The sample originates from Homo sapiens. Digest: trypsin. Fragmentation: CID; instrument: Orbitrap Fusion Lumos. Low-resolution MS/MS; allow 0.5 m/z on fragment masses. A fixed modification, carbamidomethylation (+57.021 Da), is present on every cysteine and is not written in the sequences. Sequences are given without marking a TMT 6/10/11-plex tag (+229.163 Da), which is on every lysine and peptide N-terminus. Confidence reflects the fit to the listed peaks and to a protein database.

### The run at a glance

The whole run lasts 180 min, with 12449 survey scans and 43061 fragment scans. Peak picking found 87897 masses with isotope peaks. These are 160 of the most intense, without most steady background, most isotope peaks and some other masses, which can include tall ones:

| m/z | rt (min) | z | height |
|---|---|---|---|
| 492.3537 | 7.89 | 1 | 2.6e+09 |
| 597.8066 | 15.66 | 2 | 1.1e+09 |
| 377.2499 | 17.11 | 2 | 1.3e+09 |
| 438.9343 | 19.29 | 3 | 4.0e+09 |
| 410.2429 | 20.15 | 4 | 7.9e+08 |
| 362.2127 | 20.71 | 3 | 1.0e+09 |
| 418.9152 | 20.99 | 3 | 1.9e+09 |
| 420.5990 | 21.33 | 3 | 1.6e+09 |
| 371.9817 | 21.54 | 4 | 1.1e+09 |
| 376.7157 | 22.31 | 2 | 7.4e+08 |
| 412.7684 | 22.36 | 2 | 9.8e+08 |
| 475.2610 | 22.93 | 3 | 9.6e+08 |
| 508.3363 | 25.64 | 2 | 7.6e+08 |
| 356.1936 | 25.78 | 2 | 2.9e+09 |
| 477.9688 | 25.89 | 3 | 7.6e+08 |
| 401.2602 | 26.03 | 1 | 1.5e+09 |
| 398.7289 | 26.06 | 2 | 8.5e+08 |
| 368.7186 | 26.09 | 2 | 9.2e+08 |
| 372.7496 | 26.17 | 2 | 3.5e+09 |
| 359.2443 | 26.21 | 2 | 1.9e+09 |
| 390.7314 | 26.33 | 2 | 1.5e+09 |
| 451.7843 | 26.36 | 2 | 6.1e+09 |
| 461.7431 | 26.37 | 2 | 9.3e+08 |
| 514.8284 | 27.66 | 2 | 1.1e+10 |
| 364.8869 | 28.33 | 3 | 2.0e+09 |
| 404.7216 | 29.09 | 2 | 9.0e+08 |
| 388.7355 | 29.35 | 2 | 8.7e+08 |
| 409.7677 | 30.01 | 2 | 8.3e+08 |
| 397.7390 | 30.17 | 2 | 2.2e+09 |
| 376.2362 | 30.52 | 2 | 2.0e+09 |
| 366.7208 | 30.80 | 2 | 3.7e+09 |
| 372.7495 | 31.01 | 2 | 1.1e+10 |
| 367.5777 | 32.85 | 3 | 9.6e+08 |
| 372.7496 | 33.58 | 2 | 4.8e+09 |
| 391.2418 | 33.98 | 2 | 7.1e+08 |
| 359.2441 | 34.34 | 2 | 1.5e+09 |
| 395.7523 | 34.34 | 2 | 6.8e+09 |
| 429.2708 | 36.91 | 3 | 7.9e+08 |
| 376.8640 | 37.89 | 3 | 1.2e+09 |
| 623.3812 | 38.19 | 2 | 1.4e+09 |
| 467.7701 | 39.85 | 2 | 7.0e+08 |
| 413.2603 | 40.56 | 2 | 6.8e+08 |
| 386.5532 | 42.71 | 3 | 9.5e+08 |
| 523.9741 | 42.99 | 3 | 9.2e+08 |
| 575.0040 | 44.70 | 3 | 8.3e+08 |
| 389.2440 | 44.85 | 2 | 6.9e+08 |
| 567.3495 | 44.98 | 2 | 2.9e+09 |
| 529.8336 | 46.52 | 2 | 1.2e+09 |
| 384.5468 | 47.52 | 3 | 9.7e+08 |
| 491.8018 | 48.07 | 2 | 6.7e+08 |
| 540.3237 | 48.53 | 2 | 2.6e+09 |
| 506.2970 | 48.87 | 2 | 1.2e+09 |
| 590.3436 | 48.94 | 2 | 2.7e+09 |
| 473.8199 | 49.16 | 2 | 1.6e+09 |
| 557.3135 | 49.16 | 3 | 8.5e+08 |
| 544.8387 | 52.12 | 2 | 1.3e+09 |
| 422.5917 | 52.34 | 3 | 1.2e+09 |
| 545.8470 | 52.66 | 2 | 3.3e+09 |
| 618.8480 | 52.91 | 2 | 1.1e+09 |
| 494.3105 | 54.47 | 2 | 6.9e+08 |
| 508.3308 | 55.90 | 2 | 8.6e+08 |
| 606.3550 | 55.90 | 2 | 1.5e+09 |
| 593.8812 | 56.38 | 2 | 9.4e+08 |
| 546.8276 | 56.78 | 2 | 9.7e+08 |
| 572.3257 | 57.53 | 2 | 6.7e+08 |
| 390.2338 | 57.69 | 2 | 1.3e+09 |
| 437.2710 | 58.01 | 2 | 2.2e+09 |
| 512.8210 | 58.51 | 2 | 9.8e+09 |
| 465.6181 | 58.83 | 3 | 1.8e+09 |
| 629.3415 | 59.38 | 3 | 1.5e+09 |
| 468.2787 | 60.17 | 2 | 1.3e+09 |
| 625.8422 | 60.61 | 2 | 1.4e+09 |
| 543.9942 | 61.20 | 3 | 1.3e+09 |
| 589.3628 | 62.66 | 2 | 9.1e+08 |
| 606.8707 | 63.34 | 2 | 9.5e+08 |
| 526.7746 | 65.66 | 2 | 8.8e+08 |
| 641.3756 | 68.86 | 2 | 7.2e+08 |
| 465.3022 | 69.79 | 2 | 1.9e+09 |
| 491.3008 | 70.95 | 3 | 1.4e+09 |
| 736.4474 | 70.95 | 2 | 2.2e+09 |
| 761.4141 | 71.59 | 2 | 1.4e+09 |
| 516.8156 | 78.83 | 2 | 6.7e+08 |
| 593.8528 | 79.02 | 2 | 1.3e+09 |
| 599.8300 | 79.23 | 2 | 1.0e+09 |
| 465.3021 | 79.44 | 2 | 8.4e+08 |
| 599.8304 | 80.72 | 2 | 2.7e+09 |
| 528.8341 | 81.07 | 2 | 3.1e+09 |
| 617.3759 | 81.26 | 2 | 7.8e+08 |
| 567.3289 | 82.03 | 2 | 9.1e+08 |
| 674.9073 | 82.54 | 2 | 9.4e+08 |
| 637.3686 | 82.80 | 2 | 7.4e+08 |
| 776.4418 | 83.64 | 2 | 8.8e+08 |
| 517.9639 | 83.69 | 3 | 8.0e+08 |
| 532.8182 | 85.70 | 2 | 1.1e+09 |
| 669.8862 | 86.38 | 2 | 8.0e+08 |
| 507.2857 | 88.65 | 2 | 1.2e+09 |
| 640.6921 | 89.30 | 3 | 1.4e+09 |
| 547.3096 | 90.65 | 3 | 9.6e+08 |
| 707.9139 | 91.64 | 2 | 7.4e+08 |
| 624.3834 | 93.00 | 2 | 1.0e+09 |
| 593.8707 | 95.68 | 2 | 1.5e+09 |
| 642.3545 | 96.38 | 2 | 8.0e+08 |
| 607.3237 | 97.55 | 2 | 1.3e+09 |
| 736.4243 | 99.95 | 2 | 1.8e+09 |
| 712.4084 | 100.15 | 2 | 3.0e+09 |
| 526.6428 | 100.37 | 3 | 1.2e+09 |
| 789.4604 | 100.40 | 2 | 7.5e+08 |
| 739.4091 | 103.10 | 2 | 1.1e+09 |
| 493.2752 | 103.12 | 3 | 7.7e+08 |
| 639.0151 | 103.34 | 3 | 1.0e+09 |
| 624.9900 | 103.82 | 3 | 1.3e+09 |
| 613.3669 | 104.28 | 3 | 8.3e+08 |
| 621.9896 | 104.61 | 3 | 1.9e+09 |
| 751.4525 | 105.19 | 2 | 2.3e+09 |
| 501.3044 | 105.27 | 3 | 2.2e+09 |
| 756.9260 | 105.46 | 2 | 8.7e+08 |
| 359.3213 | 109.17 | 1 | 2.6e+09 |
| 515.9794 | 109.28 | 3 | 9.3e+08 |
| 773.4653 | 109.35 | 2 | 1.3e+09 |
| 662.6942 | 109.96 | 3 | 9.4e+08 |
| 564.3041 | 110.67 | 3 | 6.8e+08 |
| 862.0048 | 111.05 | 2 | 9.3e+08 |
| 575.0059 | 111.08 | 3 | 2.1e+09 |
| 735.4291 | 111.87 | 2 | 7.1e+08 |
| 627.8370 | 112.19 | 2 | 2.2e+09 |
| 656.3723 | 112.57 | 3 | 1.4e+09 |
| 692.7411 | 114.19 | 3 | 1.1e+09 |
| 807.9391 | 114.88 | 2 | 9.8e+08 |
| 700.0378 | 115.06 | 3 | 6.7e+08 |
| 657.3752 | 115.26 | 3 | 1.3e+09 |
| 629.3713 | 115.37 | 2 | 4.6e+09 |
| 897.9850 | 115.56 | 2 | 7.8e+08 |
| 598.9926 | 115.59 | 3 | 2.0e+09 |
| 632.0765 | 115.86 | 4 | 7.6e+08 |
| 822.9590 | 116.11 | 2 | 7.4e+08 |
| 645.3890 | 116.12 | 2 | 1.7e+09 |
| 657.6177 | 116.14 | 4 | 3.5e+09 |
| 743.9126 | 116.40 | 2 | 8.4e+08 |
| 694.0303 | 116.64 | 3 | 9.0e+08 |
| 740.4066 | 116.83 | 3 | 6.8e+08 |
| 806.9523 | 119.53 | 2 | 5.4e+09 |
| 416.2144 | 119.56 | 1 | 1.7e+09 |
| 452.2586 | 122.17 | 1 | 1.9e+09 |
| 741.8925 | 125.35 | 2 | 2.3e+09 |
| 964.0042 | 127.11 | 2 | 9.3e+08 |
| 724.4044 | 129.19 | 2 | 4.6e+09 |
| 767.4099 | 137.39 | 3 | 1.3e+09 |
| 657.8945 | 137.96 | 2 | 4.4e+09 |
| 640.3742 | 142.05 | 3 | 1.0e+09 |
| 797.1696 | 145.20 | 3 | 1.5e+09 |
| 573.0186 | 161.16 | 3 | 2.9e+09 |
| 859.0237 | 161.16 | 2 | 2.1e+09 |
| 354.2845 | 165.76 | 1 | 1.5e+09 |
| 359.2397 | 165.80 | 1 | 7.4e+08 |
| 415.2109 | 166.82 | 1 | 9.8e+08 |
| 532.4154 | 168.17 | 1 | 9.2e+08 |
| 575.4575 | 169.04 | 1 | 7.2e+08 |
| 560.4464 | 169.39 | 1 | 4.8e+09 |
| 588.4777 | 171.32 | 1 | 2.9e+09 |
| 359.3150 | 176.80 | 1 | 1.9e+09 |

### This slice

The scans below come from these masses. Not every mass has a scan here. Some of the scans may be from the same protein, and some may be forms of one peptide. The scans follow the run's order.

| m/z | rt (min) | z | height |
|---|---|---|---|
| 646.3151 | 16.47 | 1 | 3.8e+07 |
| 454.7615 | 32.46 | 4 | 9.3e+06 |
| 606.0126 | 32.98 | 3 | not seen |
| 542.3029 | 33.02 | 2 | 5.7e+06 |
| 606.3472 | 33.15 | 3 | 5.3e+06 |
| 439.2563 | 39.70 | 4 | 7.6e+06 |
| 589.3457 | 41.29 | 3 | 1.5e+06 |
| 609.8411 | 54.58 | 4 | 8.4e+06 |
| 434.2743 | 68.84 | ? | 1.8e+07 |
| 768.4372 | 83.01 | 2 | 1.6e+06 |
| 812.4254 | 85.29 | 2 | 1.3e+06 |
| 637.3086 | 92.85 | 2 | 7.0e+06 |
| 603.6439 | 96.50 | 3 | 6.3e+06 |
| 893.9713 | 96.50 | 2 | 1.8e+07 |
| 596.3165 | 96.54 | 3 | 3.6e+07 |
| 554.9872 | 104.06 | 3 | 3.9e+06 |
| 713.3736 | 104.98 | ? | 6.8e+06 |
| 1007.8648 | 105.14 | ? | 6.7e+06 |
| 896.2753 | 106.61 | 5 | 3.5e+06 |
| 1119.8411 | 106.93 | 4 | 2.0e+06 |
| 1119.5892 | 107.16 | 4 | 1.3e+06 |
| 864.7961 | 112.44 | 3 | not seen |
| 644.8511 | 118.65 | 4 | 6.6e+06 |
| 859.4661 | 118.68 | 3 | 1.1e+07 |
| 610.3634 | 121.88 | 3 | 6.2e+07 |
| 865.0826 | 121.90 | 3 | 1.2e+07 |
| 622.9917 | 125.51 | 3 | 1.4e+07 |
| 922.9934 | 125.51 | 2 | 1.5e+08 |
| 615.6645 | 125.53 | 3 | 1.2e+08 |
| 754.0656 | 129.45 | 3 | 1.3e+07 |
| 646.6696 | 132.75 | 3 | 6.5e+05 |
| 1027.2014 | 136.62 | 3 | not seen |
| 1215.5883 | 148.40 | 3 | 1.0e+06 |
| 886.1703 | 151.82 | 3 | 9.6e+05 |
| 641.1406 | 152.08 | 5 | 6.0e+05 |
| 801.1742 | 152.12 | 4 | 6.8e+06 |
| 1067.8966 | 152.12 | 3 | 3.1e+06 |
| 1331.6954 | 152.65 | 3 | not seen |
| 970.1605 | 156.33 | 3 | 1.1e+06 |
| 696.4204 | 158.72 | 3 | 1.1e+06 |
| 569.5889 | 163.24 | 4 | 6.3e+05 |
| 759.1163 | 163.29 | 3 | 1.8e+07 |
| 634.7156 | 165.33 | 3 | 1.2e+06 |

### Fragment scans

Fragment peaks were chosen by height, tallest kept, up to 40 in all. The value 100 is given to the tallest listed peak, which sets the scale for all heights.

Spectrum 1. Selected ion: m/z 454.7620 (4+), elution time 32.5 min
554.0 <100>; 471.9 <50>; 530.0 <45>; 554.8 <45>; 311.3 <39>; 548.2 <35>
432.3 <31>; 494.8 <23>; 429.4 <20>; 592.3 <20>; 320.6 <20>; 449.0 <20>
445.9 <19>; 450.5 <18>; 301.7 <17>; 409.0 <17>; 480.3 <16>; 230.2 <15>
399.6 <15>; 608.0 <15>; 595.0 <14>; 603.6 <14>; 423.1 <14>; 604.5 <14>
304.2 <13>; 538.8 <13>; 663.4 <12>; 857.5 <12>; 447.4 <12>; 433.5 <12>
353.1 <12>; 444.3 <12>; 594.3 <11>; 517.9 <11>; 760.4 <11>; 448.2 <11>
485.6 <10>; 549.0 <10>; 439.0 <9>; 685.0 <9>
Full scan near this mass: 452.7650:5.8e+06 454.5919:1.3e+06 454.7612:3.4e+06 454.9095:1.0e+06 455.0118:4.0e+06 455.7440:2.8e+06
Best hit: RSEKPPAGSICR
Match probability: 99%
Source protein: Ribosomal RNA processing protein 1 homolog A (RRP1, P56182)
Assigned peaks:
548.2: b11³⁺
494.8: b10³⁺
429.4: y8²⁺
592.3: y5
450.5: parent-H2O⁴⁺
301.7: b3²⁺
480.3: b4²⁺
608.0: y9²⁺
663.4: y6
857.5: y8
760.4: y7
685.0: b9²⁺

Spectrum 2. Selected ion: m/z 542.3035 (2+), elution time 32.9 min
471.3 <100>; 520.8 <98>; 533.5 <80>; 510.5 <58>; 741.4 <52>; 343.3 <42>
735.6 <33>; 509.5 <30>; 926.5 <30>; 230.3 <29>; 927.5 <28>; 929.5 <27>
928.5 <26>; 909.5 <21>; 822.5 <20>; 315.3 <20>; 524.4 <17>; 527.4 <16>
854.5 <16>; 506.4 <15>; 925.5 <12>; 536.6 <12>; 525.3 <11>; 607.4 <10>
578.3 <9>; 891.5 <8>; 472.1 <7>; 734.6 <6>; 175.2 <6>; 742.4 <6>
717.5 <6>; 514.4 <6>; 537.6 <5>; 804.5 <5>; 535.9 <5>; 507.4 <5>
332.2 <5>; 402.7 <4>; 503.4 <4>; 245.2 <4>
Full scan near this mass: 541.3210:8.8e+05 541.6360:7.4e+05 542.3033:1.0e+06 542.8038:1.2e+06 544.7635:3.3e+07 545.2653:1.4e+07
Best hit: IYTQSSR
Match probability: 99%
Source protein: Activating molecule in BECN1-regulated autophagy protein 1 (AMBRA1, Q9C0C7)
Assigned peaks:
533.5: parent-H2O²⁺
741.4: y6
343.3: b1
735.6: b4
230.3: y4-H2O²⁺
909.5: b6
822.5: b5
315.3: a1
506.4: b2
607.4: b3
578.3: y5
891.5: b6-H2O
175.2: y1
742.4: y6+i
717.5: b4-H2O
804.5: b5-H2O
507.4: b2+i
332.2: y3-NH3
245.2: y2-NH3

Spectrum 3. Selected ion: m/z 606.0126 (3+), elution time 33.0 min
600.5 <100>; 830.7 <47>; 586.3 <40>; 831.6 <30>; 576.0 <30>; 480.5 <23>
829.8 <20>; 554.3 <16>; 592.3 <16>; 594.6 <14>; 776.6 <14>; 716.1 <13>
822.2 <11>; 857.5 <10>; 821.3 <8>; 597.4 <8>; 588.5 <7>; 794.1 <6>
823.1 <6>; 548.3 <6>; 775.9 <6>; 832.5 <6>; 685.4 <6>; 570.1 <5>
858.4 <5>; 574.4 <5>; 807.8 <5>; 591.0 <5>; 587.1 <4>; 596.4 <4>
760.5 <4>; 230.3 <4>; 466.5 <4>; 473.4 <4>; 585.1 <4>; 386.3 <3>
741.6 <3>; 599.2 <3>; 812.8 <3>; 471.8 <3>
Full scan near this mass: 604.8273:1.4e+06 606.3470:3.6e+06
The same neutral mass as scan 1, in a different charge state. Shared peaks include scan 1's b4²⁺, y5, y7 and y8.
Best hit: RSEKPPAGSICR
Match probability: 99%
Source protein: Ribosomal RNA processing protein 1 homolog A (RRP1, P56182)
Assigned peaks:
480.5: b4²⁺
592.3: y5
716.1: y11²⁺
857.5: y8
821.3: b11²⁺
858.4: y8+i
760.5: y7
473.4: b2
386.3: b1
741.6: b10²⁺

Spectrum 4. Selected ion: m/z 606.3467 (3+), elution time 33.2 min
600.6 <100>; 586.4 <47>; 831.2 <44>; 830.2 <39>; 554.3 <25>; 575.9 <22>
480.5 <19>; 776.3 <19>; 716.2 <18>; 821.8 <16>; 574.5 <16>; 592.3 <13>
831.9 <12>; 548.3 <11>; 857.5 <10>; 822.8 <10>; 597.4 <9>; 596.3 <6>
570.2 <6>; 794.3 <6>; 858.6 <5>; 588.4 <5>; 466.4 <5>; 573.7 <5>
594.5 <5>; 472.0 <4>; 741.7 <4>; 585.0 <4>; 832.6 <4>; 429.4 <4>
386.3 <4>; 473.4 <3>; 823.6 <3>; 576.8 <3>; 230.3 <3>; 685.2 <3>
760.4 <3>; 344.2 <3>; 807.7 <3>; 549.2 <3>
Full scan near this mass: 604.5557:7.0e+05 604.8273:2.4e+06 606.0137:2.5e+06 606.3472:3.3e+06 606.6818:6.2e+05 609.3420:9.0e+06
Best hit: RSEKPPAGSICR picked at isotope +1
Match probability: 99%
Source protein: Ribosomal RNA processing protein 1 homolog A (RRP1, P56182)
Assigned peaks:
480.5: b4²⁺
716.2: y11²⁺
821.8: b11²⁺
592.3: y5
548.3: b11³⁺
857.5: y8
858.6: y8+i
741.7: b10²⁺
429.4: y8²⁺
386.3: b1
473.4: b2
760.4: y7

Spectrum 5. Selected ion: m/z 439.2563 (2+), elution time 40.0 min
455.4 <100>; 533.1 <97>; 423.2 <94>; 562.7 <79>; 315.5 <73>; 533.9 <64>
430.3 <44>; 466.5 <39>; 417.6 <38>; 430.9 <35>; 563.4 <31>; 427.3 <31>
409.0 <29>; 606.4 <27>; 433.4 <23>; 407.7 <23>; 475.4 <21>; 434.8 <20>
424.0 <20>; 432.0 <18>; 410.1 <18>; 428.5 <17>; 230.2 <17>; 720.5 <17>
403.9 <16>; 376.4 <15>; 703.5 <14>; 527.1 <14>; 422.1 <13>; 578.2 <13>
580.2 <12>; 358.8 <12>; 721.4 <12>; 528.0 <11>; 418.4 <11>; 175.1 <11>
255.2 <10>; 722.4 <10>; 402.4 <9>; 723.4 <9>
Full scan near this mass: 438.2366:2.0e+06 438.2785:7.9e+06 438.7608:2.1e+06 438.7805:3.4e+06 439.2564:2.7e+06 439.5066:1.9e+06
Best hit: unidentified

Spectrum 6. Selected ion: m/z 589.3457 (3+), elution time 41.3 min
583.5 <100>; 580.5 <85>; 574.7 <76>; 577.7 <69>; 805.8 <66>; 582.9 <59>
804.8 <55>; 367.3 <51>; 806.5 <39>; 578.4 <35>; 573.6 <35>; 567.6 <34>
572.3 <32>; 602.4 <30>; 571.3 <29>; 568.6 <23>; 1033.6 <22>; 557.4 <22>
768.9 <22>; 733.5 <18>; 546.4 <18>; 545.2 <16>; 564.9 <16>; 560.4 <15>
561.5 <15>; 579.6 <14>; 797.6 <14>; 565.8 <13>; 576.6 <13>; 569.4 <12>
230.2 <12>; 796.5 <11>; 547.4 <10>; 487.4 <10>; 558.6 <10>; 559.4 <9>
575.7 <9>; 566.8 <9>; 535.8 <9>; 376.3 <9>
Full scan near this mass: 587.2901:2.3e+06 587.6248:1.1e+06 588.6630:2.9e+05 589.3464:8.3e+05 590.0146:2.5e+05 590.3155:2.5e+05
Best hit: ASVDSTQDKK
Match probability: 90%
Source protein: Ankyrin repeat domain-containing protein 11 (ANKRD11, Q6UB99)
Assigned peaks:
582.9: y6²⁺
367.3: y2²⁺
602.4: b4
1033.6: b8
733.5: y2 or y9²⁺
487.4: b3
376.3: y1

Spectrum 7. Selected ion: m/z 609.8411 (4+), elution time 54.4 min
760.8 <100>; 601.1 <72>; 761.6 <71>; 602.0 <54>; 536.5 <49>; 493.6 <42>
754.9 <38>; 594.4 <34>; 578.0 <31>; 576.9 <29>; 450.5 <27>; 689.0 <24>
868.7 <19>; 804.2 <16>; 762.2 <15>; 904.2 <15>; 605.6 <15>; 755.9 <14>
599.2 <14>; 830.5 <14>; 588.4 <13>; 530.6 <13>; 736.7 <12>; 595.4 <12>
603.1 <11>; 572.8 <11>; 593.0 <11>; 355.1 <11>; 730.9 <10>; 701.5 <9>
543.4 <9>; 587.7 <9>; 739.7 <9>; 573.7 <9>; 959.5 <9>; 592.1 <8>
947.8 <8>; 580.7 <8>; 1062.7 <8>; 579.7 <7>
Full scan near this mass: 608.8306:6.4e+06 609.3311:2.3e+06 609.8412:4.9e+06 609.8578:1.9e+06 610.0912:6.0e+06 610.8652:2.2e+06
Best hit: GQQSAEEENFKKPTR
Match probability: 99%
Source protein: Mortality factor 4-like protein 2 (MORF4L2, Q15014)
Assigned peaks:
536.5: y9³⁺
493.6: y8³⁺
754.9: b14³⁺
450.5: y7³⁺
689.0: b12³⁺
868.7: y10²⁺
804.2: y9²⁺
904.2: y11²⁺
605.6: parent-H2O⁴⁺
830.5: b6
593.0: b9-H2O²⁺
355.1: y3-H2O
701.5: b5
543.4: b3
739.7: y8²⁺
959.5: b7
947.8: y12²⁺
579.7: y10³⁺

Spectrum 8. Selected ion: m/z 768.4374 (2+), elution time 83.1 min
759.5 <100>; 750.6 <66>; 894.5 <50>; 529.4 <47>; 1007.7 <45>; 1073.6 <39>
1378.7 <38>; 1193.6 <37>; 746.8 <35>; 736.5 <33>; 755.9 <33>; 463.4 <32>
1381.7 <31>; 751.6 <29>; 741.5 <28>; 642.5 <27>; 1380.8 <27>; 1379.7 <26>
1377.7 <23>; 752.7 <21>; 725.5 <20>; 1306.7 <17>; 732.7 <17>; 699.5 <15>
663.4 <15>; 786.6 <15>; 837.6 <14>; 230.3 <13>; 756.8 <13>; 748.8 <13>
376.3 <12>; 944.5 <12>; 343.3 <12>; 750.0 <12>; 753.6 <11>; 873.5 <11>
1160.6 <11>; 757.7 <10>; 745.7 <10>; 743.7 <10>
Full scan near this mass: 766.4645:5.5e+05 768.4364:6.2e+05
Best hit: LGELGSSAESK
Match probability: 99%
Source protein: Microtubule cross-linking factor 1 (MTCL1, Q9Y4B5)
Assigned peaks:
759.5: parent-H2O²⁺
750.6: y5
894.5: y7
529.4: b3
1007.7: y8
1073.6: b9
1193.6: y10
463.4: y2
751.6: y5+i
642.5: b4
699.5: b5
663.4: y4
786.6: b6
837.6: y6
376.3: y1
944.5: b8
343.3: b1
873.5: b7
1160.6: b10

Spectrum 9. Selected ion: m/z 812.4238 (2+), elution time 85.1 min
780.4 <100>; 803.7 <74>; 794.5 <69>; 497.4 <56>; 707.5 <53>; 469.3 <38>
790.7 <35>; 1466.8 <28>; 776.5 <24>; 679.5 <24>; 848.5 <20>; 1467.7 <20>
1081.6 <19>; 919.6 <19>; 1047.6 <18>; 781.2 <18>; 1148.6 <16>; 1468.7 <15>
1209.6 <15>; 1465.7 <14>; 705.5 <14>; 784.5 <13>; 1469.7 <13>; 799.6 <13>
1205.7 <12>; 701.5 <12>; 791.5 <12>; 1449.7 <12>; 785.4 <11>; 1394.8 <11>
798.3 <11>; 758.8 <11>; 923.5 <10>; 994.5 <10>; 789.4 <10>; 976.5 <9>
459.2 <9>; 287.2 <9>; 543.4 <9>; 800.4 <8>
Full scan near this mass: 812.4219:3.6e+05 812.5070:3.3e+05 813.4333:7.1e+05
Best hit: GQQSAFAGATGPFR
Match probability: 99%
Source protein: E3 ubiquitin-protein ligase RNF34 (RNF34, Q969K3)
Assigned peaks:
803.7: parent-H2O²⁺
776.5: y8
848.5: b6
1081.6: y11
919.6: b7
1047.6: b9
1148.6: b10
1209.6: y12
705.5: y7
1205.7: b11
701.5: b5
1449.7: b13
923.5: y9
994.5: y10
459.2: y4-NH3
287.2: b1
543.4: b3

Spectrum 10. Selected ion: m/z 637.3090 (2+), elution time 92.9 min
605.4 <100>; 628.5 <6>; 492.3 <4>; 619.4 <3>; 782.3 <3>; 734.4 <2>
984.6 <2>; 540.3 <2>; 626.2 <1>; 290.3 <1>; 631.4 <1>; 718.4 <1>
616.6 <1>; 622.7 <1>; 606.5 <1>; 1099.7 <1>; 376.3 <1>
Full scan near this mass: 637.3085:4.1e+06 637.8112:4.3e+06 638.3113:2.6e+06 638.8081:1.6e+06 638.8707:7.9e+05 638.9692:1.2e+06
Best hit: FDIEM[+15.9949]SMR
Match probability: 75%
Alternative assignments: FDIEMSM[+15.9949]R, probability 20%
The fragments leave the site open.
Source protein: Neurolysin, mitochondrial (NLN, Q9BYT8)
Assigned peaks for the first candidate:
605.4: b3
628.5: parent-H2O²⁺
492.3: b2
782.3: y6
734.4: b4
606.5: b3+i

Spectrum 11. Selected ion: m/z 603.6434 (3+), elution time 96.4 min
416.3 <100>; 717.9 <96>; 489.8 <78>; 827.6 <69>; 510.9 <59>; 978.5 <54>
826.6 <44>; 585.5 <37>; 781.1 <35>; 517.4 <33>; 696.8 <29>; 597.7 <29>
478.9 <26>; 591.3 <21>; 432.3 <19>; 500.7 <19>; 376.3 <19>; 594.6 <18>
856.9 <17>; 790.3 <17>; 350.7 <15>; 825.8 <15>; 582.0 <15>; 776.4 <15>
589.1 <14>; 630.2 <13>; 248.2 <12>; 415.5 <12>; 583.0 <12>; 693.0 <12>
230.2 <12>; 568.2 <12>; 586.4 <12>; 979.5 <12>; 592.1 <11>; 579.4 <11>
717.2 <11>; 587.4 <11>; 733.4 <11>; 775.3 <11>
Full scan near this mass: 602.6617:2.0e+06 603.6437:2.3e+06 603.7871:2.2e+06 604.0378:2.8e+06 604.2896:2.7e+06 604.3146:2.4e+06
Best hit: unidentified

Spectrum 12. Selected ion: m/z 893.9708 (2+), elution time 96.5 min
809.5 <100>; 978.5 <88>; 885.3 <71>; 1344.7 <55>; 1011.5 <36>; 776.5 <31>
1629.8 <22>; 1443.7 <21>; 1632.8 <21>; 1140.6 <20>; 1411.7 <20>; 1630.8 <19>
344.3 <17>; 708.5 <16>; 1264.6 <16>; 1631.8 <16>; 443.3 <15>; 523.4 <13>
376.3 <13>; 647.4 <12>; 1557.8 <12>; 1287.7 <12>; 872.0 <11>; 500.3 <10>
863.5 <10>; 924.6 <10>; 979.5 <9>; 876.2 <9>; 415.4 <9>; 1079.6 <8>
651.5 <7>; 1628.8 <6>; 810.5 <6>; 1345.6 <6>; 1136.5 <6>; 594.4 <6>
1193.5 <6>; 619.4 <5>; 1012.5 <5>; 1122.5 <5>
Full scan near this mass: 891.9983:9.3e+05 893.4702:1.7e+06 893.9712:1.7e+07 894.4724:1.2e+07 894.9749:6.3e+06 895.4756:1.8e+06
Best hit: NVGFESDTGGAFK
Match probability: 99%
Source protein: Nuclear pore complex protein Nup50 (NUP50, Q9UKX7)
Assigned peaks:
809.5: y6
978.5: b7
885.3: parent-H2O²⁺
1344.7: y11
1011.5: y8
776.5: b5
1443.7: y12
1140.6: y9
1411.7: b12
344.3: b1
708.5: y5
1264.6: b11
443.3: b2
523.4: y2
376.3: y1
647.4: b4
1287.7: y10
500.3: b3
863.5: b6
924.6: y7
979.5: b7+i
415.4: a2
1079.6: b8
651.5: y4
810.5: y6+i
1345.6: y11+i
1136.5: b9
594.4: y3
1193.5: b10
619.4: a4
1012.5: y8+i
1122.5: y9-H2O

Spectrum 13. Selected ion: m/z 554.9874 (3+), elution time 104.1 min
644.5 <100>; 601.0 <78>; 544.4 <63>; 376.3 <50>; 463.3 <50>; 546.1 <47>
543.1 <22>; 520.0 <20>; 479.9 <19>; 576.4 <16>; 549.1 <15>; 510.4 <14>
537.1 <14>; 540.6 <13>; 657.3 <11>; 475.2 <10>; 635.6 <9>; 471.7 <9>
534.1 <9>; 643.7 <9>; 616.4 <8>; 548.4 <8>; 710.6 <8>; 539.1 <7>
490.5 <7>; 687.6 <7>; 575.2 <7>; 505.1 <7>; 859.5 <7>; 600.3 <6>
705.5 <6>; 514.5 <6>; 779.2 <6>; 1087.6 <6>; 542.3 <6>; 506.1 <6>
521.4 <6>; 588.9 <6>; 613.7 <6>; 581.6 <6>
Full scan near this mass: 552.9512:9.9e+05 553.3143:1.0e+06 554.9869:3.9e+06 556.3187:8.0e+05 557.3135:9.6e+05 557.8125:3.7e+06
Best hit: QQMIEVEISK
Match probability: 99%
Source protein: Microtubule cross-linking factor 1 (MTCL1, Q9Y4B5)
Assigned peaks:
644.5: b9²⁺
601.0: b8²⁺
544.4: b7²⁺
376.3: y1
463.3: y2
479.9: b6²⁺
576.4: y3
549.1: parent-H2O³⁺
635.6: b9-H2O²⁺
687.6: y4-H2O
859.5: b5
600.3: b3-NH3
705.5: y4
1087.6: b7

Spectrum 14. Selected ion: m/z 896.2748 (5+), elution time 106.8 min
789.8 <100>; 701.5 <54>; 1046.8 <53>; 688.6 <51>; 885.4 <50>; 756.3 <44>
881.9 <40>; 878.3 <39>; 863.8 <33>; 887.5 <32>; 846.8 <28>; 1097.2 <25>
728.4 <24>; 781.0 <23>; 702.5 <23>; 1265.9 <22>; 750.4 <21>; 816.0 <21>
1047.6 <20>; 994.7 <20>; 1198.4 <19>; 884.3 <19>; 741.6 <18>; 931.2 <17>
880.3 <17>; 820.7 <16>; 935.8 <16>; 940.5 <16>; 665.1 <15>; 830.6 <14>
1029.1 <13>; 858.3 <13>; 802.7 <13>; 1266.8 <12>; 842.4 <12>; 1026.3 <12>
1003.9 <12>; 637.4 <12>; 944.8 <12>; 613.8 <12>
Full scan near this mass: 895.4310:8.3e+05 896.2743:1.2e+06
Best hit: VCEVGPKEPAAAVAATATTTPATATTASASASSTGEPEVK picked at isotope +2
Match probability: 55%
Source protein: Forkhead box protein K1 (FOXK1, P85037), if the peptide is right
Assigned peaks:
701.5: y4
1046.8: y20²⁺
887.5: y6
1097.2: y21²⁺
702.5: y4+i
1198.4: y23²⁺
884.3: b13²⁺
830.6: y5

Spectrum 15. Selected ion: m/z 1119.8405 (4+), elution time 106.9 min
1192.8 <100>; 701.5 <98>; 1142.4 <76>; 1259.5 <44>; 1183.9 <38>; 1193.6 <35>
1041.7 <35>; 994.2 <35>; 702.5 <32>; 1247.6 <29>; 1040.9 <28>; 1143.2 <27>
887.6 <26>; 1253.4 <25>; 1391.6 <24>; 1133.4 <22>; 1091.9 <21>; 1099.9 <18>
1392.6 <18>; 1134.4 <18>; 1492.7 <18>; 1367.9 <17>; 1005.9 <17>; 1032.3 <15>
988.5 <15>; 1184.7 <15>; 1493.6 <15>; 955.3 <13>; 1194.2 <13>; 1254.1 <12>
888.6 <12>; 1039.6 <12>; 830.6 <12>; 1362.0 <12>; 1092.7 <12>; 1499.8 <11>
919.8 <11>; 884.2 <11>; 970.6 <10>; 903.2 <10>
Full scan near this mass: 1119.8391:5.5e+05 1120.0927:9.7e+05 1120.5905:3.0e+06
Best hit: VCEVGPKEPAAAVAATATTTPATATTASASASSTGEPEVK picked at isotope +1
Match probability: 90%
Source protein: Forkhead box protein K1 (FOXK1, P85037)
Assigned peaks:
1192.8: b20²⁺
701.5: y4
1142.4: b19²⁺
1183.9: b20-H2O²⁺
702.5: y4+i
887.6: y6
1391.6: y12
1091.9: b18²⁺
1392.6: y12+i
1005.9: b16²⁺
988.5: y7
955.3: b15²⁺
888.6: y6+i
830.6: y5
919.8: b14²⁺
884.2: b13²⁺
970.6: y7-H2O

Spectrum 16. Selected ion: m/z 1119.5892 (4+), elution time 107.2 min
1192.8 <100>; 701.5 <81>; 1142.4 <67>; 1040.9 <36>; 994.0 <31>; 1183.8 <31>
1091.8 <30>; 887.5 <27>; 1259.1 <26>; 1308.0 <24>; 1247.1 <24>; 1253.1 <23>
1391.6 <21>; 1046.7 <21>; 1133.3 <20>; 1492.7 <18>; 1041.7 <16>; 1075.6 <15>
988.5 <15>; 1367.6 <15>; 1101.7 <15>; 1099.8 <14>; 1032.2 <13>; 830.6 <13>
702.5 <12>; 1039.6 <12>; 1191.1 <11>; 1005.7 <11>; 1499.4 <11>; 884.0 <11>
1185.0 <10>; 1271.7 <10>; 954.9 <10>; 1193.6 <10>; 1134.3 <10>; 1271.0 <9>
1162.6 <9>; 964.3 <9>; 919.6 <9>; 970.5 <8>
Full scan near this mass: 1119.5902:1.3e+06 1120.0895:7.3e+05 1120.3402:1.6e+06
Best hit: VCEVGPKEPAAAVAATATTTPATATTASASASSTGEPEVK
Match probability: 90%
Source protein: Forkhead box protein K1 (FOXK1, P85037)
Assigned peaks:
1192.8: b20²⁺
701.5: y4
1142.4: b19²⁺
1040.9: b17²⁺
1183.8: b20-H2O²⁺
1091.8: b18²⁺
887.5: y6
1391.6: y12
1046.7: y20²⁺
1075.6: y8
988.5: y7
830.6: y5
702.5: y4+i
1005.7: b16²⁺
1499.4: b27²⁺
884.0: b13²⁺
1162.6: y9
919.6: b14²⁺

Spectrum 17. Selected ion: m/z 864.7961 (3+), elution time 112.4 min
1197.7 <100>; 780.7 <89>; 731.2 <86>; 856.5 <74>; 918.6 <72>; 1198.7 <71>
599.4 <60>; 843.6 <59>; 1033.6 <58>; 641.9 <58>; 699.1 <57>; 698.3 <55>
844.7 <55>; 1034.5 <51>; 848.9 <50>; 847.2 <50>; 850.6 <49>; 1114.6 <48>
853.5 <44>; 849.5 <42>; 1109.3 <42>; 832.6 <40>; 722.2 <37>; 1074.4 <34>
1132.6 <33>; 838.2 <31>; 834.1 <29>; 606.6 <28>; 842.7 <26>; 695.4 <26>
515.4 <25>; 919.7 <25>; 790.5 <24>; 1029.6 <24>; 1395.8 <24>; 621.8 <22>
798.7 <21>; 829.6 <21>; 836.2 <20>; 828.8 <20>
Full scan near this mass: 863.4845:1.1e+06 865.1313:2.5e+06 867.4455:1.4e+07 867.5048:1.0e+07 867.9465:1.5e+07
Best hit: M[+15.9949]PDEPVEAPALPAPAAPMVSK
Match probability: 60%
Source protein: Bromodomain-containing protein 3 (BRD3, Q15059), if the peptide is right
Assigned peaks:
1197.7: y10
1198.7: y10+i
599.4: y10²⁺
641.9: b10²⁺
698.3: b11²⁺
1114.6: b8
1109.3: b20²⁺
606.6: b9²⁺
515.4: y8²⁺
790.5: y5
1029.6: y8
1395.8: b11

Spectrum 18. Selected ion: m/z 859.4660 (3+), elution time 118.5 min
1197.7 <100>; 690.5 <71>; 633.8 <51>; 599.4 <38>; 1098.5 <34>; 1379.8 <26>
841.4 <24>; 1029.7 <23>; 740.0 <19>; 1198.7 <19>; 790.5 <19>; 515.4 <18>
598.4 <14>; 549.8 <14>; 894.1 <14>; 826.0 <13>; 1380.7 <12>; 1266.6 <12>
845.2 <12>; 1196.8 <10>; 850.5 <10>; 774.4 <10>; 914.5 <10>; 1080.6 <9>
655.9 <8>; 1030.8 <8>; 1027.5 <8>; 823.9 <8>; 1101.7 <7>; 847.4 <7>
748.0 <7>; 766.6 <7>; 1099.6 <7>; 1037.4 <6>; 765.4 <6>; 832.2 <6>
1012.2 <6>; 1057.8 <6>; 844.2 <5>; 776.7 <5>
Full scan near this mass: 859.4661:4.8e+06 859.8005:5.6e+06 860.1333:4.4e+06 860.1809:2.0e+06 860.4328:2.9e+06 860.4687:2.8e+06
Best hit: MPDEPVEAPALPAPAAPMVSK
Match probability: 90%
Source protein: Bromodomain-containing protein 3 (BRD3, Q15059)
Assigned peaks:
1197.7: y10
690.5: b11²⁺
633.8: b10²⁺
599.4: y10²⁺
1098.5: b8
1379.8: b11
1029.7: y8
740.0: y13²⁺
1198.7: y10+i
790.5: y5
515.4: y8²⁺
598.4: b9²⁺
549.8: b8²⁺
894.1: b16²⁺
1380.7: b11+i
1266.6: b10
774.4: b13²⁺
914.5: y7-H2O
1080.6: b8-H2O
655.9: y11²⁺
1030.8: y8+i
1027.5: b7
766.6: y14-H2O²⁺
765.4: b13-H2O²⁺
1057.8: b19²⁺

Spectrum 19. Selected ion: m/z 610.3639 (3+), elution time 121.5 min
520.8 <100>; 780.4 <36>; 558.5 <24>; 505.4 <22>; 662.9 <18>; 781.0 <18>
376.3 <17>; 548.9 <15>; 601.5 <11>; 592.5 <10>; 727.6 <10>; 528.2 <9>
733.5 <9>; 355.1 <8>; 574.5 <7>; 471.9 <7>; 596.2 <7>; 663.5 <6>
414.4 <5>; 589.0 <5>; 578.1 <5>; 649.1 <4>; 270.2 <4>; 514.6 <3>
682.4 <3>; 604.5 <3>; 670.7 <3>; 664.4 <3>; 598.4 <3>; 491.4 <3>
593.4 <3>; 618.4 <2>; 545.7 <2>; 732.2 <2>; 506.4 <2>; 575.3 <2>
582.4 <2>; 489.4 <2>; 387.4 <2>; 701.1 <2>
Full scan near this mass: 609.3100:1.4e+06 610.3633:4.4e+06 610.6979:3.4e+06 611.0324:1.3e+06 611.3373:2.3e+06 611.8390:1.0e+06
Best hit: none found

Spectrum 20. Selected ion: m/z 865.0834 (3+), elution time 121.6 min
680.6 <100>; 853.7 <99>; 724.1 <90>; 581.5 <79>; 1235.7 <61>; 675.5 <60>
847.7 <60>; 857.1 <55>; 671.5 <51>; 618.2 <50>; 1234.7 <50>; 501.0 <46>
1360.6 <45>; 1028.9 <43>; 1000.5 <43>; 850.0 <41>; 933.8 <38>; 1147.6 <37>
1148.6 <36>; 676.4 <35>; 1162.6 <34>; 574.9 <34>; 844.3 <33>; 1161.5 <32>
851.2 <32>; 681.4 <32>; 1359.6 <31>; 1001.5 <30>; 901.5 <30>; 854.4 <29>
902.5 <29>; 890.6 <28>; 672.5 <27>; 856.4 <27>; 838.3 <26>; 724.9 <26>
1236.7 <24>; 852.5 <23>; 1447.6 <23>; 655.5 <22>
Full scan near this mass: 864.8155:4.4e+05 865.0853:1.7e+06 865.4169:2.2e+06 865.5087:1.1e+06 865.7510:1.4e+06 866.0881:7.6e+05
Best hit: NALFPEVFSPTPDENSDQNSR
Match probability: 90%
Source protein: Mitotic interactor and substrate of PLK1 (MISP, Q8IVT2)
Assigned peaks:
680.6: y12²⁺
724.1: y13²⁺
581.5: y10²⁺
675.5: b4
1234.7: b9
1000.5: b7
1147.6: b8
676.4: b4+i
1161.5: y10
1359.6: y12
1001.5: b7+i
901.5: b6
838.3: y15-NH3²⁺ or y15-H2O²⁺

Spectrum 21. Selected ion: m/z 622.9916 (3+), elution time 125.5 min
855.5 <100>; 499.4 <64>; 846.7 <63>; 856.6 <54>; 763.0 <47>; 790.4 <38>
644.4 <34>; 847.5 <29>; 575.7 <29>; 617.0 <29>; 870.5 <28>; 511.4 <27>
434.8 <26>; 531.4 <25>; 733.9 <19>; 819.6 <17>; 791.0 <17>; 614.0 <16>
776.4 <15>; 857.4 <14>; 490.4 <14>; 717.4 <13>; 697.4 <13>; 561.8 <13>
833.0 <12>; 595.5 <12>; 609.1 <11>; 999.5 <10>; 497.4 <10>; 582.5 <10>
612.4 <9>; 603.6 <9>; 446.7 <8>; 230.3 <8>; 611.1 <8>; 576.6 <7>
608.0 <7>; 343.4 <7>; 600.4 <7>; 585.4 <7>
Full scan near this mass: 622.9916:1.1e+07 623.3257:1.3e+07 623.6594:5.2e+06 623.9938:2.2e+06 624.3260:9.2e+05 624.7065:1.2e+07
Best hit: IMGIPEEEQMGLLR + a sodium ion in place of a proton (+21.982 Da) (site open)
Match probability: 90%
Source protein: Myosin-9 (MYH9, P35579)
Assigned peaks:
499.4: y8²⁺
846.7: b13²⁺
763.0: y13²⁺
790.4: b12²⁺
644.4: b4
575.7: b8²⁺
617.0: parent-H2O³⁺
870.5: b6
511.4: b7²⁺
531.4: b3
733.9: b11²⁺
490.4: y8-H2O²⁺
717.4: y6
697.4: y12²⁺
612.4: y10²⁺
343.4: b1

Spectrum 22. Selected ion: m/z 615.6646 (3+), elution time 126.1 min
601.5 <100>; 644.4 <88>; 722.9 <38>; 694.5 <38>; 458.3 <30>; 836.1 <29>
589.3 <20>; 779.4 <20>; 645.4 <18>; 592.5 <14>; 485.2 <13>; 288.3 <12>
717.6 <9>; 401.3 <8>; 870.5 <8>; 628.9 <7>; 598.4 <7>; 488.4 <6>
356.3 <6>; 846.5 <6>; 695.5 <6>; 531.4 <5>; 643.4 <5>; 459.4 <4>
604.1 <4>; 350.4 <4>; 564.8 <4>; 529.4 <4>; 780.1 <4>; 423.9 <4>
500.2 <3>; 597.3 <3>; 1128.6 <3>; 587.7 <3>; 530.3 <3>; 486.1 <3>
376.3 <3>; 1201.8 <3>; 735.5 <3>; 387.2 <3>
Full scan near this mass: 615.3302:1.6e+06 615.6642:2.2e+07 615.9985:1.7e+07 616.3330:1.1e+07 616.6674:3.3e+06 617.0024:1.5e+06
Against scan 21, this peptide measures about 21.98 Da lighter. Recurring here: that scan's b3, b4, b6 and y6. Shifted by that mass, divided by the ion's charge: that scan's b8²⁺ to 564.8, b11²⁺ to 722.9, b12²⁺ to 779.4, b13²⁺ to 836.1, y8²⁺ to 488.4.
Best hit: IMGIPEEEQMGLLR
Match probability: 99%
Source protein: Myosin-9 (MYH9, P35579)
Assigned peaks:
601.5: y10²⁺
644.4: b4
722.9: b11²⁺
694.5: b10²⁺
458.3: y4
836.1: b13²⁺
589.3: y5
779.4: b12²⁺
645.4: b4+i
592.5: y10-H2O²⁺
288.3: y2
717.6: y6
401.3: y3
870.5: b6
628.9: b9²⁺
488.4: y8²⁺
846.5: y7
531.4: b3
459.4: y4+i
564.8: b8²⁺
423.9: y7²⁺
1128.6: b8
1201.8: y10

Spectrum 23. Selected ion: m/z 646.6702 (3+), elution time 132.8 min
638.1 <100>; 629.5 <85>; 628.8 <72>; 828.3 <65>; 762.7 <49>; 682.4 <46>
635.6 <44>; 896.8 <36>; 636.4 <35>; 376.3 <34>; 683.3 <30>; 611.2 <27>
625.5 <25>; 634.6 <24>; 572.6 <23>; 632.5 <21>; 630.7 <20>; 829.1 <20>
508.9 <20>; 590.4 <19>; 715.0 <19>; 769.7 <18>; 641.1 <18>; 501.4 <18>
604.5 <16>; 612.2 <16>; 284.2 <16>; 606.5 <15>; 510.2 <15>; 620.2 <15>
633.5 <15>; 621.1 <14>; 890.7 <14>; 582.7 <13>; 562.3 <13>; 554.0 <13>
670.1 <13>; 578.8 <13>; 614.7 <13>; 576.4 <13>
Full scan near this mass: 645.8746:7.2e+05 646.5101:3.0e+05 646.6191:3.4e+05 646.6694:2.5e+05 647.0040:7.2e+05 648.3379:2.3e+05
Best hit: NMDPLNDNIATLLHQ
Match probability: 90%
Source protein: Myosin-9 (MYH9, P35579)
Assigned peaks:
628.8: b9²⁺
828.3: b13²⁺
762.7: b12-H2O²⁺
682.4: y6
896.8: b14²⁺
611.2: y5
572.6: b8²⁺
590.4: b3
715.0: b11²⁺
284.2: y2
510.2: y4
562.3: a3

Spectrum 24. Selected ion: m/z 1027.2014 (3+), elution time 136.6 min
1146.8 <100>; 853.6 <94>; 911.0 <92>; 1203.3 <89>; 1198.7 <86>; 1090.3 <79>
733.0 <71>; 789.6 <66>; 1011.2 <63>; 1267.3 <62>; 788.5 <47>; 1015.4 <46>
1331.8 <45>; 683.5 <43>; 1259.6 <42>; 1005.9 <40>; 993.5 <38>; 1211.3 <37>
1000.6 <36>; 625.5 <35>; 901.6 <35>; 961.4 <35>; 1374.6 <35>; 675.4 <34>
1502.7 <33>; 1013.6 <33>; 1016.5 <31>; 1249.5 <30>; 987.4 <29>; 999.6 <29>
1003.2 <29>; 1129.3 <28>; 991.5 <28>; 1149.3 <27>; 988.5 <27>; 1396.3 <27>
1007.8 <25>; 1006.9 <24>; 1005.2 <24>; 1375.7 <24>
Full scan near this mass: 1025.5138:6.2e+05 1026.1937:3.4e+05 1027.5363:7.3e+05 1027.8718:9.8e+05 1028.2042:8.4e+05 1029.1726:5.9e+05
Best hit: KDFSALESQLQDTQELLQEENR
Match probability: 99%
Source protein: Myosin-9 (MYH9, P35579)
Assigned peaks:
1146.8: b16²⁺
853.6: b11²⁺
911.0: b12²⁺
1203.3: b17²⁺
1090.3: b15²⁺
733.0: b9²⁺
789.6: b10²⁺
1267.3: b18²⁺
788.5: y6
1331.8: b19²⁺
1259.6: y10
625.5: b7²⁺
901.6: y7
961.4: b13²⁺
1374.6: y11
675.4: y5
1502.7: y12
1396.3: b20²⁺
1007.8: b5
1375.7: y11+i

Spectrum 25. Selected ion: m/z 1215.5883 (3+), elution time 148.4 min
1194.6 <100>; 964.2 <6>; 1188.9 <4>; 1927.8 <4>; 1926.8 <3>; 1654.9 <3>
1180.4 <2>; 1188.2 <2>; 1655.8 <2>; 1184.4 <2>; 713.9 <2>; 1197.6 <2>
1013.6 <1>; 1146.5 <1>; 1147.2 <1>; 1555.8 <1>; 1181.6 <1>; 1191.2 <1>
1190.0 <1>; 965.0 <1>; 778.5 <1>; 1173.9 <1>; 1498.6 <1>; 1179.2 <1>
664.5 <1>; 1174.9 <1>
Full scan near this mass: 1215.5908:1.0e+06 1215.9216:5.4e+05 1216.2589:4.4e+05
Best hit: FSGTNVETDFVEVPSQM[+15.9949]LENWVWDVDSLR
Match probability: 50%
Source protein: Neurolysin, mitochondrial (NLN, Q9BYT8), if the peptide is right
Assigned peaks:
964.2: b7
1654.9: b13
1180.4: b9
1655.8: b13+i
1181.6: b9+i
965.0: b7+i

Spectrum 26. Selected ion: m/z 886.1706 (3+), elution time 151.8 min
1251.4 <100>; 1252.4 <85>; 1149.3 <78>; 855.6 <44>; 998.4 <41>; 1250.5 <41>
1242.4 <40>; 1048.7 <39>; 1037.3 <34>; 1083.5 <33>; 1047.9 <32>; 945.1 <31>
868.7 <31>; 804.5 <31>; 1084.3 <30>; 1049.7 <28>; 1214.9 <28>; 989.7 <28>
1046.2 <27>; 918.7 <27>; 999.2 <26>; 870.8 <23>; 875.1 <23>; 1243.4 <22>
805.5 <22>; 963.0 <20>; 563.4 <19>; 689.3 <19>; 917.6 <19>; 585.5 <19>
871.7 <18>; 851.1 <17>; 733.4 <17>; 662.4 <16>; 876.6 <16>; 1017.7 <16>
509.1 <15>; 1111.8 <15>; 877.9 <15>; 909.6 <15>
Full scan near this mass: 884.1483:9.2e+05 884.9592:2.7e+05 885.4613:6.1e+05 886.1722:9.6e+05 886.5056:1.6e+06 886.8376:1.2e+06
Best hit: MMAVAALVVNFSQPVAGRPSLLR
Match probability: 90%
Source protein: Neurolysin, mitochondrial (NLN, Q9BYT8)
Assigned peaks:
998.4: y19²⁺
1083.5: y21²⁺
1047.9: y20²⁺
804.5: b6
870.8: y16²⁺
963.0: y18²⁺
563.4: b3
689.3: b11²⁺
917.6: b7
585.5: y5
733.4: b5
662.4: b4

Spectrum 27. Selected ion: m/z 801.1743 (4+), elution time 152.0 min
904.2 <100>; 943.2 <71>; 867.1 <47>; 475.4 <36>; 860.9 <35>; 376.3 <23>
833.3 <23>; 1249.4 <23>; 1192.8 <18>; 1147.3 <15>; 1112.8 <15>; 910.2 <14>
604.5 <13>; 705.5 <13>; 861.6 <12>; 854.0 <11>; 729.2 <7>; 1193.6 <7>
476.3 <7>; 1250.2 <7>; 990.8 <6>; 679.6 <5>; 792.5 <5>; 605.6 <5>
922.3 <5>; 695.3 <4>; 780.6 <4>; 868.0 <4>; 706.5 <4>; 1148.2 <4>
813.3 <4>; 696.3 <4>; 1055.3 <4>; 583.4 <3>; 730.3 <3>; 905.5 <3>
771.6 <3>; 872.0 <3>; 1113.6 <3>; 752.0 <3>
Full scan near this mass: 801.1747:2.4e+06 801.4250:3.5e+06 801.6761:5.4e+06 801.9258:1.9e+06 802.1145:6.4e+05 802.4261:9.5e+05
Best hit: CTSLLPLEDVVSVVTHEDCITEVK
Match probability: 90%
Source protein: Inositol 1,4,5-trisphosphate-gated calcium channel ITPR3 (ITPR3, Q14573)
Assigned peaks:
475.4: y2
376.3: y1
1249.4: b20²⁺
1192.8: b19²⁺
1112.8: b18²⁺
604.5: y3
705.5: y4
476.3: y2+i
990.8: b16²⁺
605.6: y3+i
922.3: b15²⁺
780.6: y11²⁺
706.5: y4+i
813.3: b13-H2O²⁺
1055.3: b17²⁺

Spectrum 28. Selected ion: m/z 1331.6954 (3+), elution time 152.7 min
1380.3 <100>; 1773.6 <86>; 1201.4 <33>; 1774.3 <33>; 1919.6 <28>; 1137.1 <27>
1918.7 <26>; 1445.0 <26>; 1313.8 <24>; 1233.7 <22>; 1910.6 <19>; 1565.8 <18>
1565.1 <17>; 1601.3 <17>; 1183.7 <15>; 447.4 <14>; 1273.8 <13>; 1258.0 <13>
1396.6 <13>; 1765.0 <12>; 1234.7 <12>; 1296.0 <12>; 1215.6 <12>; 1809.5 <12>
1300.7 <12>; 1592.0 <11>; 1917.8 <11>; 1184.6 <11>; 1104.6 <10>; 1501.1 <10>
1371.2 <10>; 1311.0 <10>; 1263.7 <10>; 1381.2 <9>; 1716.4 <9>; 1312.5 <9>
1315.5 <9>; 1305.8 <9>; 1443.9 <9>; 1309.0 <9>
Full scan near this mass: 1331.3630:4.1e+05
Best hit: RALEQQVEEMKTQ[+0.9840]LEELEDELQATEDAK picked at isotope +1
Match probability: 55%
Alternative assignments: RALEQ[+0.9840]QVEEMKTQLEELEDELQATEDAK picked at isotope +1, probability 15%; RALEQQ[+0.9840]VEEMKTQLEELEDELQATEDAK picked at isotope +1, probability 15%
Source protein: Myosin-9 (MYH9, P35579)
Assigned peaks for the first candidate:
1380.3: b19²⁺
1773.6: b26²⁺
1201.4: b16²⁺
1137.1: b15²⁺
1445.0: b20²⁺
1313.8: b18-H2O²⁺
1233.7: y9
1565.1: b22²⁺
1183.7: b8
447.4: y2
1258.0: b17²⁺
1234.7: y9+i
1215.6: y9-H2O
1592.0: b23-H2O²⁺
1184.6: b8+i
1104.6: y8
1501.1: b21²⁺
1371.2: b19-H2O²⁺
1443.9: b10

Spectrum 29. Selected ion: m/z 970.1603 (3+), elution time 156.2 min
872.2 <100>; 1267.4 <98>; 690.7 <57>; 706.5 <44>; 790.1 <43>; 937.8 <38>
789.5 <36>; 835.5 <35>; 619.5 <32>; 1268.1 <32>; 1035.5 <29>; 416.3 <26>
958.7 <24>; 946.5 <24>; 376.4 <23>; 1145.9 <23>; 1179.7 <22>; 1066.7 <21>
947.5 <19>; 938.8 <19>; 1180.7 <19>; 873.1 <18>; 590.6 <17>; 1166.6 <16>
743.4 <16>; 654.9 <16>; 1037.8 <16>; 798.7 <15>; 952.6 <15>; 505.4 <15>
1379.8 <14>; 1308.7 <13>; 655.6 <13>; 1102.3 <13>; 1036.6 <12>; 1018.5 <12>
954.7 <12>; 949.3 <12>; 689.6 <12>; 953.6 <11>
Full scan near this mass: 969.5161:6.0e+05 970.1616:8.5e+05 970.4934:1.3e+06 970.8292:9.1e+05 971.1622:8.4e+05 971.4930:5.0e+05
Best hit: WPETPLLLEASEFMAEESNEK
Match probability: 99%
Source protein: UDP-glucose:glycoprotein glucosyltransferase 2 (UGGT2, Q9NYU1)
Assigned peaks:
872.2: b13²⁺
1267.4: b20²⁺
690.7: b10²⁺
706.5: y4
937.8: b14²⁺
789.5: b12-H2O²⁺
835.5: y5
619.5: y3
1035.5: y7
416.3: b1
946.5: y6-H2O
376.4: y1
1145.9: b18²⁺
1179.7: b8
1066.7: b7
1180.7: b8+i
590.6: b8²⁺
1166.6: y8
743.4: b4
654.9: b9²⁺
1037.8: b16²⁺
798.7: b12²⁺
505.4: y2
1379.8: b10
1308.7: b9
1102.3: b17²⁺
1036.6: y7+i
1018.5: y7-NH3

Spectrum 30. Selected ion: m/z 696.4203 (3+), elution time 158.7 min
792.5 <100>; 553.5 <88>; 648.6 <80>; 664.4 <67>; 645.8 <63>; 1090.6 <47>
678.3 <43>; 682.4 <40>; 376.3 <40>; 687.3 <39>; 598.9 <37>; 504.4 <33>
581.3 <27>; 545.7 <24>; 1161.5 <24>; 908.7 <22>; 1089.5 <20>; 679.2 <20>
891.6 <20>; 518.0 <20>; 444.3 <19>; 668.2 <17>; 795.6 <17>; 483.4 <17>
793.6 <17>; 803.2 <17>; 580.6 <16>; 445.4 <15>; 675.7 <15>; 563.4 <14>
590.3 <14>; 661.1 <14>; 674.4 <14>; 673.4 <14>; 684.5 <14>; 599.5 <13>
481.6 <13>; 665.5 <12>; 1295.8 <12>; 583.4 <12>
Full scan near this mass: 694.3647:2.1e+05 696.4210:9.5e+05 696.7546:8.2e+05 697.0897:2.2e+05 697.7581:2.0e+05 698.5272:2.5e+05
Best hit: LLLLLLGCAVQCQK
Match probability: 99%
Source protein: Girdin (CCDC88A, Q3V6T2)
Assigned peaks:
792.5: y4 or b12²⁺
648.6: b10²⁺
664.4: y3
376.3: y1
598.9: b9²⁺
504.4: y2
908.7: b6
891.6: y5
795.6: b5
483.4: b7²⁺
563.4: b8²⁺
590.3: y8²⁺
665.5: y3+i
1295.8: b10

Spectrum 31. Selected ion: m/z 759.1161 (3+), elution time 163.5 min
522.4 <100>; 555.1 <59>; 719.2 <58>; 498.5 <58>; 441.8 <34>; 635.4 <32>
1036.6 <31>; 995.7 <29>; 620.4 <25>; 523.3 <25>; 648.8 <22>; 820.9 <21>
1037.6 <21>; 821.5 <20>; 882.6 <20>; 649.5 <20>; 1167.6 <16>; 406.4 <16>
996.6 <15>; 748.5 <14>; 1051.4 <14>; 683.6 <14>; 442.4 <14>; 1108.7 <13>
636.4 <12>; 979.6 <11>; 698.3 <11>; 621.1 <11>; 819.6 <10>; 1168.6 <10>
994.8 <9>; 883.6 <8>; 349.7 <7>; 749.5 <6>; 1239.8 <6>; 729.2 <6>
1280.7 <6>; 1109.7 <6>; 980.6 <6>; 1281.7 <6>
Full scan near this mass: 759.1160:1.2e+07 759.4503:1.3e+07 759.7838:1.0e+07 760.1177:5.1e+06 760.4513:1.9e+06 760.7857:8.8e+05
Best hit: IVQQIAILMGCAILPHLR
Match probability: 99%
Source protein: Splicing factor 3B subunit 1 (SF3B1, O75533)
Assigned peaks:
522.4: y4
555.1: b8²⁺
498.5: b7²⁺
441.8: b6²⁺
635.4: y5
1036.6: y9
995.7: b7
620.4: b9²⁺
523.3: y4+i
648.8: b10²⁺
820.9: b13²⁺
1037.6: y9+i
882.6: b6
1167.6: y10
406.4: b5²⁺
996.6: b7+i
748.5: y6
1051.4: b17²⁺
442.4: b2
1108.7: b8
636.4: y5+i
979.6: y8
698.3: b4
819.6: y7
1168.6: y10+i
994.8: b16²⁺
883.6: b6+i
349.7: b4²⁺
749.5: y6+i
1239.8: b9
729.2: b11²⁺
1280.7: y11
1109.7: b8+i
980.6: y8+i
1281.7: y11+i

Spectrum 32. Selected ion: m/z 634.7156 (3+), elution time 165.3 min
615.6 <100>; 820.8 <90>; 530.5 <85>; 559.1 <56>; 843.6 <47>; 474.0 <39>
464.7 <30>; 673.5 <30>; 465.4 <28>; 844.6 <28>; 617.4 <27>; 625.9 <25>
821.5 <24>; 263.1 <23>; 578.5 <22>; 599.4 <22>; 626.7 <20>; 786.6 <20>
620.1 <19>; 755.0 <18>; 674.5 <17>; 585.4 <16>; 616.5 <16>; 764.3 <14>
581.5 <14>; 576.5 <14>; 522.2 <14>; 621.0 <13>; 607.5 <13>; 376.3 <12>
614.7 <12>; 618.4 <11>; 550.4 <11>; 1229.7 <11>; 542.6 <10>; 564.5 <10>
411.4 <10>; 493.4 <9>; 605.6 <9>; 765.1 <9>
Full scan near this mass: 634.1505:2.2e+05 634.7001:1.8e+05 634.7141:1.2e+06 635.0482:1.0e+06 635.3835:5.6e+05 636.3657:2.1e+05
Best hit: AFAVVASALGIPSLLPF
Match probability: 90%
Source protein: Splicing factor 3B subunit 1 (SF3B1, O75533)
Assigned peaks:
615.6: b11²⁺
820.8: b15²⁺
530.5: b9²⁺
559.1: b10²⁺
843.6: y8
474.0: b8²⁺
464.7: b8-H2O²⁺
673.5: y6
844.6: y8+i
263.1: y2
786.6: y7
755.0: b14-H2O²⁺
674.5: y6+i
764.3: b14²⁺
576.5: y5
376.3: y3
1229.7: b11

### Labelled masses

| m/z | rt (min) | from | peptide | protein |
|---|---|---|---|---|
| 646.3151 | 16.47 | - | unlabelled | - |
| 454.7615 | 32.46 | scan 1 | RSEKPPAGSICR | RRP1 |
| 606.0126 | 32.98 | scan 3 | RSEKPPAGSICR | RRP1 |
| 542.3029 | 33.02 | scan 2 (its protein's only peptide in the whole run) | IYTQSSR | AMBRA1 (rests on one peptide) |
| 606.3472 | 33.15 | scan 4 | RSEKPPAGSICR picked at isotope +1 | RRP1 |
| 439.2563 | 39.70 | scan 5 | unlabelled | - |
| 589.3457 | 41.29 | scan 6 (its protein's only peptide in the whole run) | ASVDSTQDKK | ANKRD11 (rests on one peptide) |
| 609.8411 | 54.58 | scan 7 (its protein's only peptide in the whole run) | GQQSAEEENFKKPTR | MORF4L2 (rests on one peptide) |
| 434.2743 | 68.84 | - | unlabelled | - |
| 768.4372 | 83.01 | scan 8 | LGELGSSAESK | MTCL1 |
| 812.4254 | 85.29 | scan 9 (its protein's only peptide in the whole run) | GQQSAFAGATGPFR | RNF34 (rests on one peptide) |
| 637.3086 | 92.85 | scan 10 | FDIEM[+15.9949]SMR (site uncertain) | NLN |
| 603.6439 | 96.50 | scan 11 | unlabelled | - |
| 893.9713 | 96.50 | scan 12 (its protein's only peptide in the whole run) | NVGFESDTGGAFK | NUP50 (rests on one peptide) |
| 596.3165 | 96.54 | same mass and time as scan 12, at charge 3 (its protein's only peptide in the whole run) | NVGFESDTGGAFK | NUP50 (rests on one peptide) |
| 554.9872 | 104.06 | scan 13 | QQMIEVEISK | MTCL1 |
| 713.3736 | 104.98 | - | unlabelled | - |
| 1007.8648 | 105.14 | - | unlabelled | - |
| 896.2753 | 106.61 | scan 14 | VCEVGPKEPAAAVAATATTTPATATTASASASSTGEPEVK picked at isotope +2 (uncertain) | FOXK1, if the peptide is right |
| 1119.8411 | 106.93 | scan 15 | VCEVGPKEPAAAVAATATTTPATATTASASASSTGEPEVK picked at isotope +1 | FOXK1 |
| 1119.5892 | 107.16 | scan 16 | VCEVGPKEPAAAVAATATTTPATATTASASASSTGEPEVK | FOXK1 |
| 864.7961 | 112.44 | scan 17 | M[+15.9949]PDEPVEAPALPAPAAPMVSK (uncertain) | BRD3, if the peptide is right |
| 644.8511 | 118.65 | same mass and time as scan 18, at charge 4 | MPDEPVEAPALPAPAAPMVSK | BRD3 |
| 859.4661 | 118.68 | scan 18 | MPDEPVEAPALPAPAAPMVSK | BRD3 |
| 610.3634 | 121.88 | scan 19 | unlabelled | - |
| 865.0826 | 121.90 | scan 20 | NALFPEVFSPTPDENSDQNSR | MISP |
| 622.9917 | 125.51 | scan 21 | IMGIPEEEQMGLLR with a sodium ion in place of a proton (+21.982 Da) (unlocalised) | MYH9 |
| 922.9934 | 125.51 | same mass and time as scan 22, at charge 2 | IMGIPEEEQMGLLR | MYH9 |
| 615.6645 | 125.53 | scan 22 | IMGIPEEEQMGLLR | MYH9 |
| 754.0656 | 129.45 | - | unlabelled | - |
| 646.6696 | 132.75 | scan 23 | NMDPLNDNIATLLHQ | MYH9 |
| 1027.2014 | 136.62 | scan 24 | KDFSALESQLQDTQELLQEENR | MYH9 |
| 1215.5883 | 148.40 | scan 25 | FSGTNVETDFVEVPSQM[+15.9949]LENWVWDVDSLR (uncertain) | NLN, if the peptide is right |
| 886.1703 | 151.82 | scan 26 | MMAVAALVVNFSQPVAGRPSLLR | NLN |
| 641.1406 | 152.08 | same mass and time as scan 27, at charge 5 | CTSLLPLEDVVSVVTHEDCITEVK | ITPR3 |
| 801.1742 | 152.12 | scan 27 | CTSLLPLEDVVSVVTHEDCITEVK | ITPR3 |
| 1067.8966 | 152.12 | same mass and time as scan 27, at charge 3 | CTSLLPLEDVVSVVTHEDCITEVK | ITPR3 |
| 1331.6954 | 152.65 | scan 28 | RALEQQVEEMKTQ[+0.9840]LEELEDELQATEDAK picked at isotope +1 (uncertain) | MYH9 |
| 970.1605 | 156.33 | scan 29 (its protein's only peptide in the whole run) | WPETPLLLEASEFMAEESNEK | UGGT2 (rests on one peptide) |
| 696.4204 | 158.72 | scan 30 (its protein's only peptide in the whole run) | LLLLLLGCAVQCQK | CCDC88A (rests on one peptide) |
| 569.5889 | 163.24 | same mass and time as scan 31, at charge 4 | IVQQIAILMGCAILPHLR | SF3B1 |
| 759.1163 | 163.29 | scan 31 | IVQQIAILMGCAILPHLR | SF3B1 |
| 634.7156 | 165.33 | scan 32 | AFAVVASALGIPSLLPF | SF3B1 |

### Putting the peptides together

- Scans 8 and 13: 2 peptides of Microtubule cross-linking factor 1 (MTCL1, Q9Y4B5). These scans cover residues 458-467 and 1196-1206 of its 1905 residues.
- Scans 10 and 26: 2 peptides of Neurolysin, mitochondrial (NLN, Q9BYT8). These scans cover residues 132-139 and 466-488 of its 704 residues. Scan 25 may belong here too.
- Scans 21, 22, 23, 24 and 28: 4 peptides of Myosin-9 (MYH9, P35579). These scans cover residues 328-341, 588-602, 1301-1322 and 1528-1555 of its 1960 residues.
- Scans 31 and 32: 2 peptides of Splicing factor 3B subunit 1 (SF3B1, O75533). These scans cover residues 631-647 and 667-684 of its 1304 residues.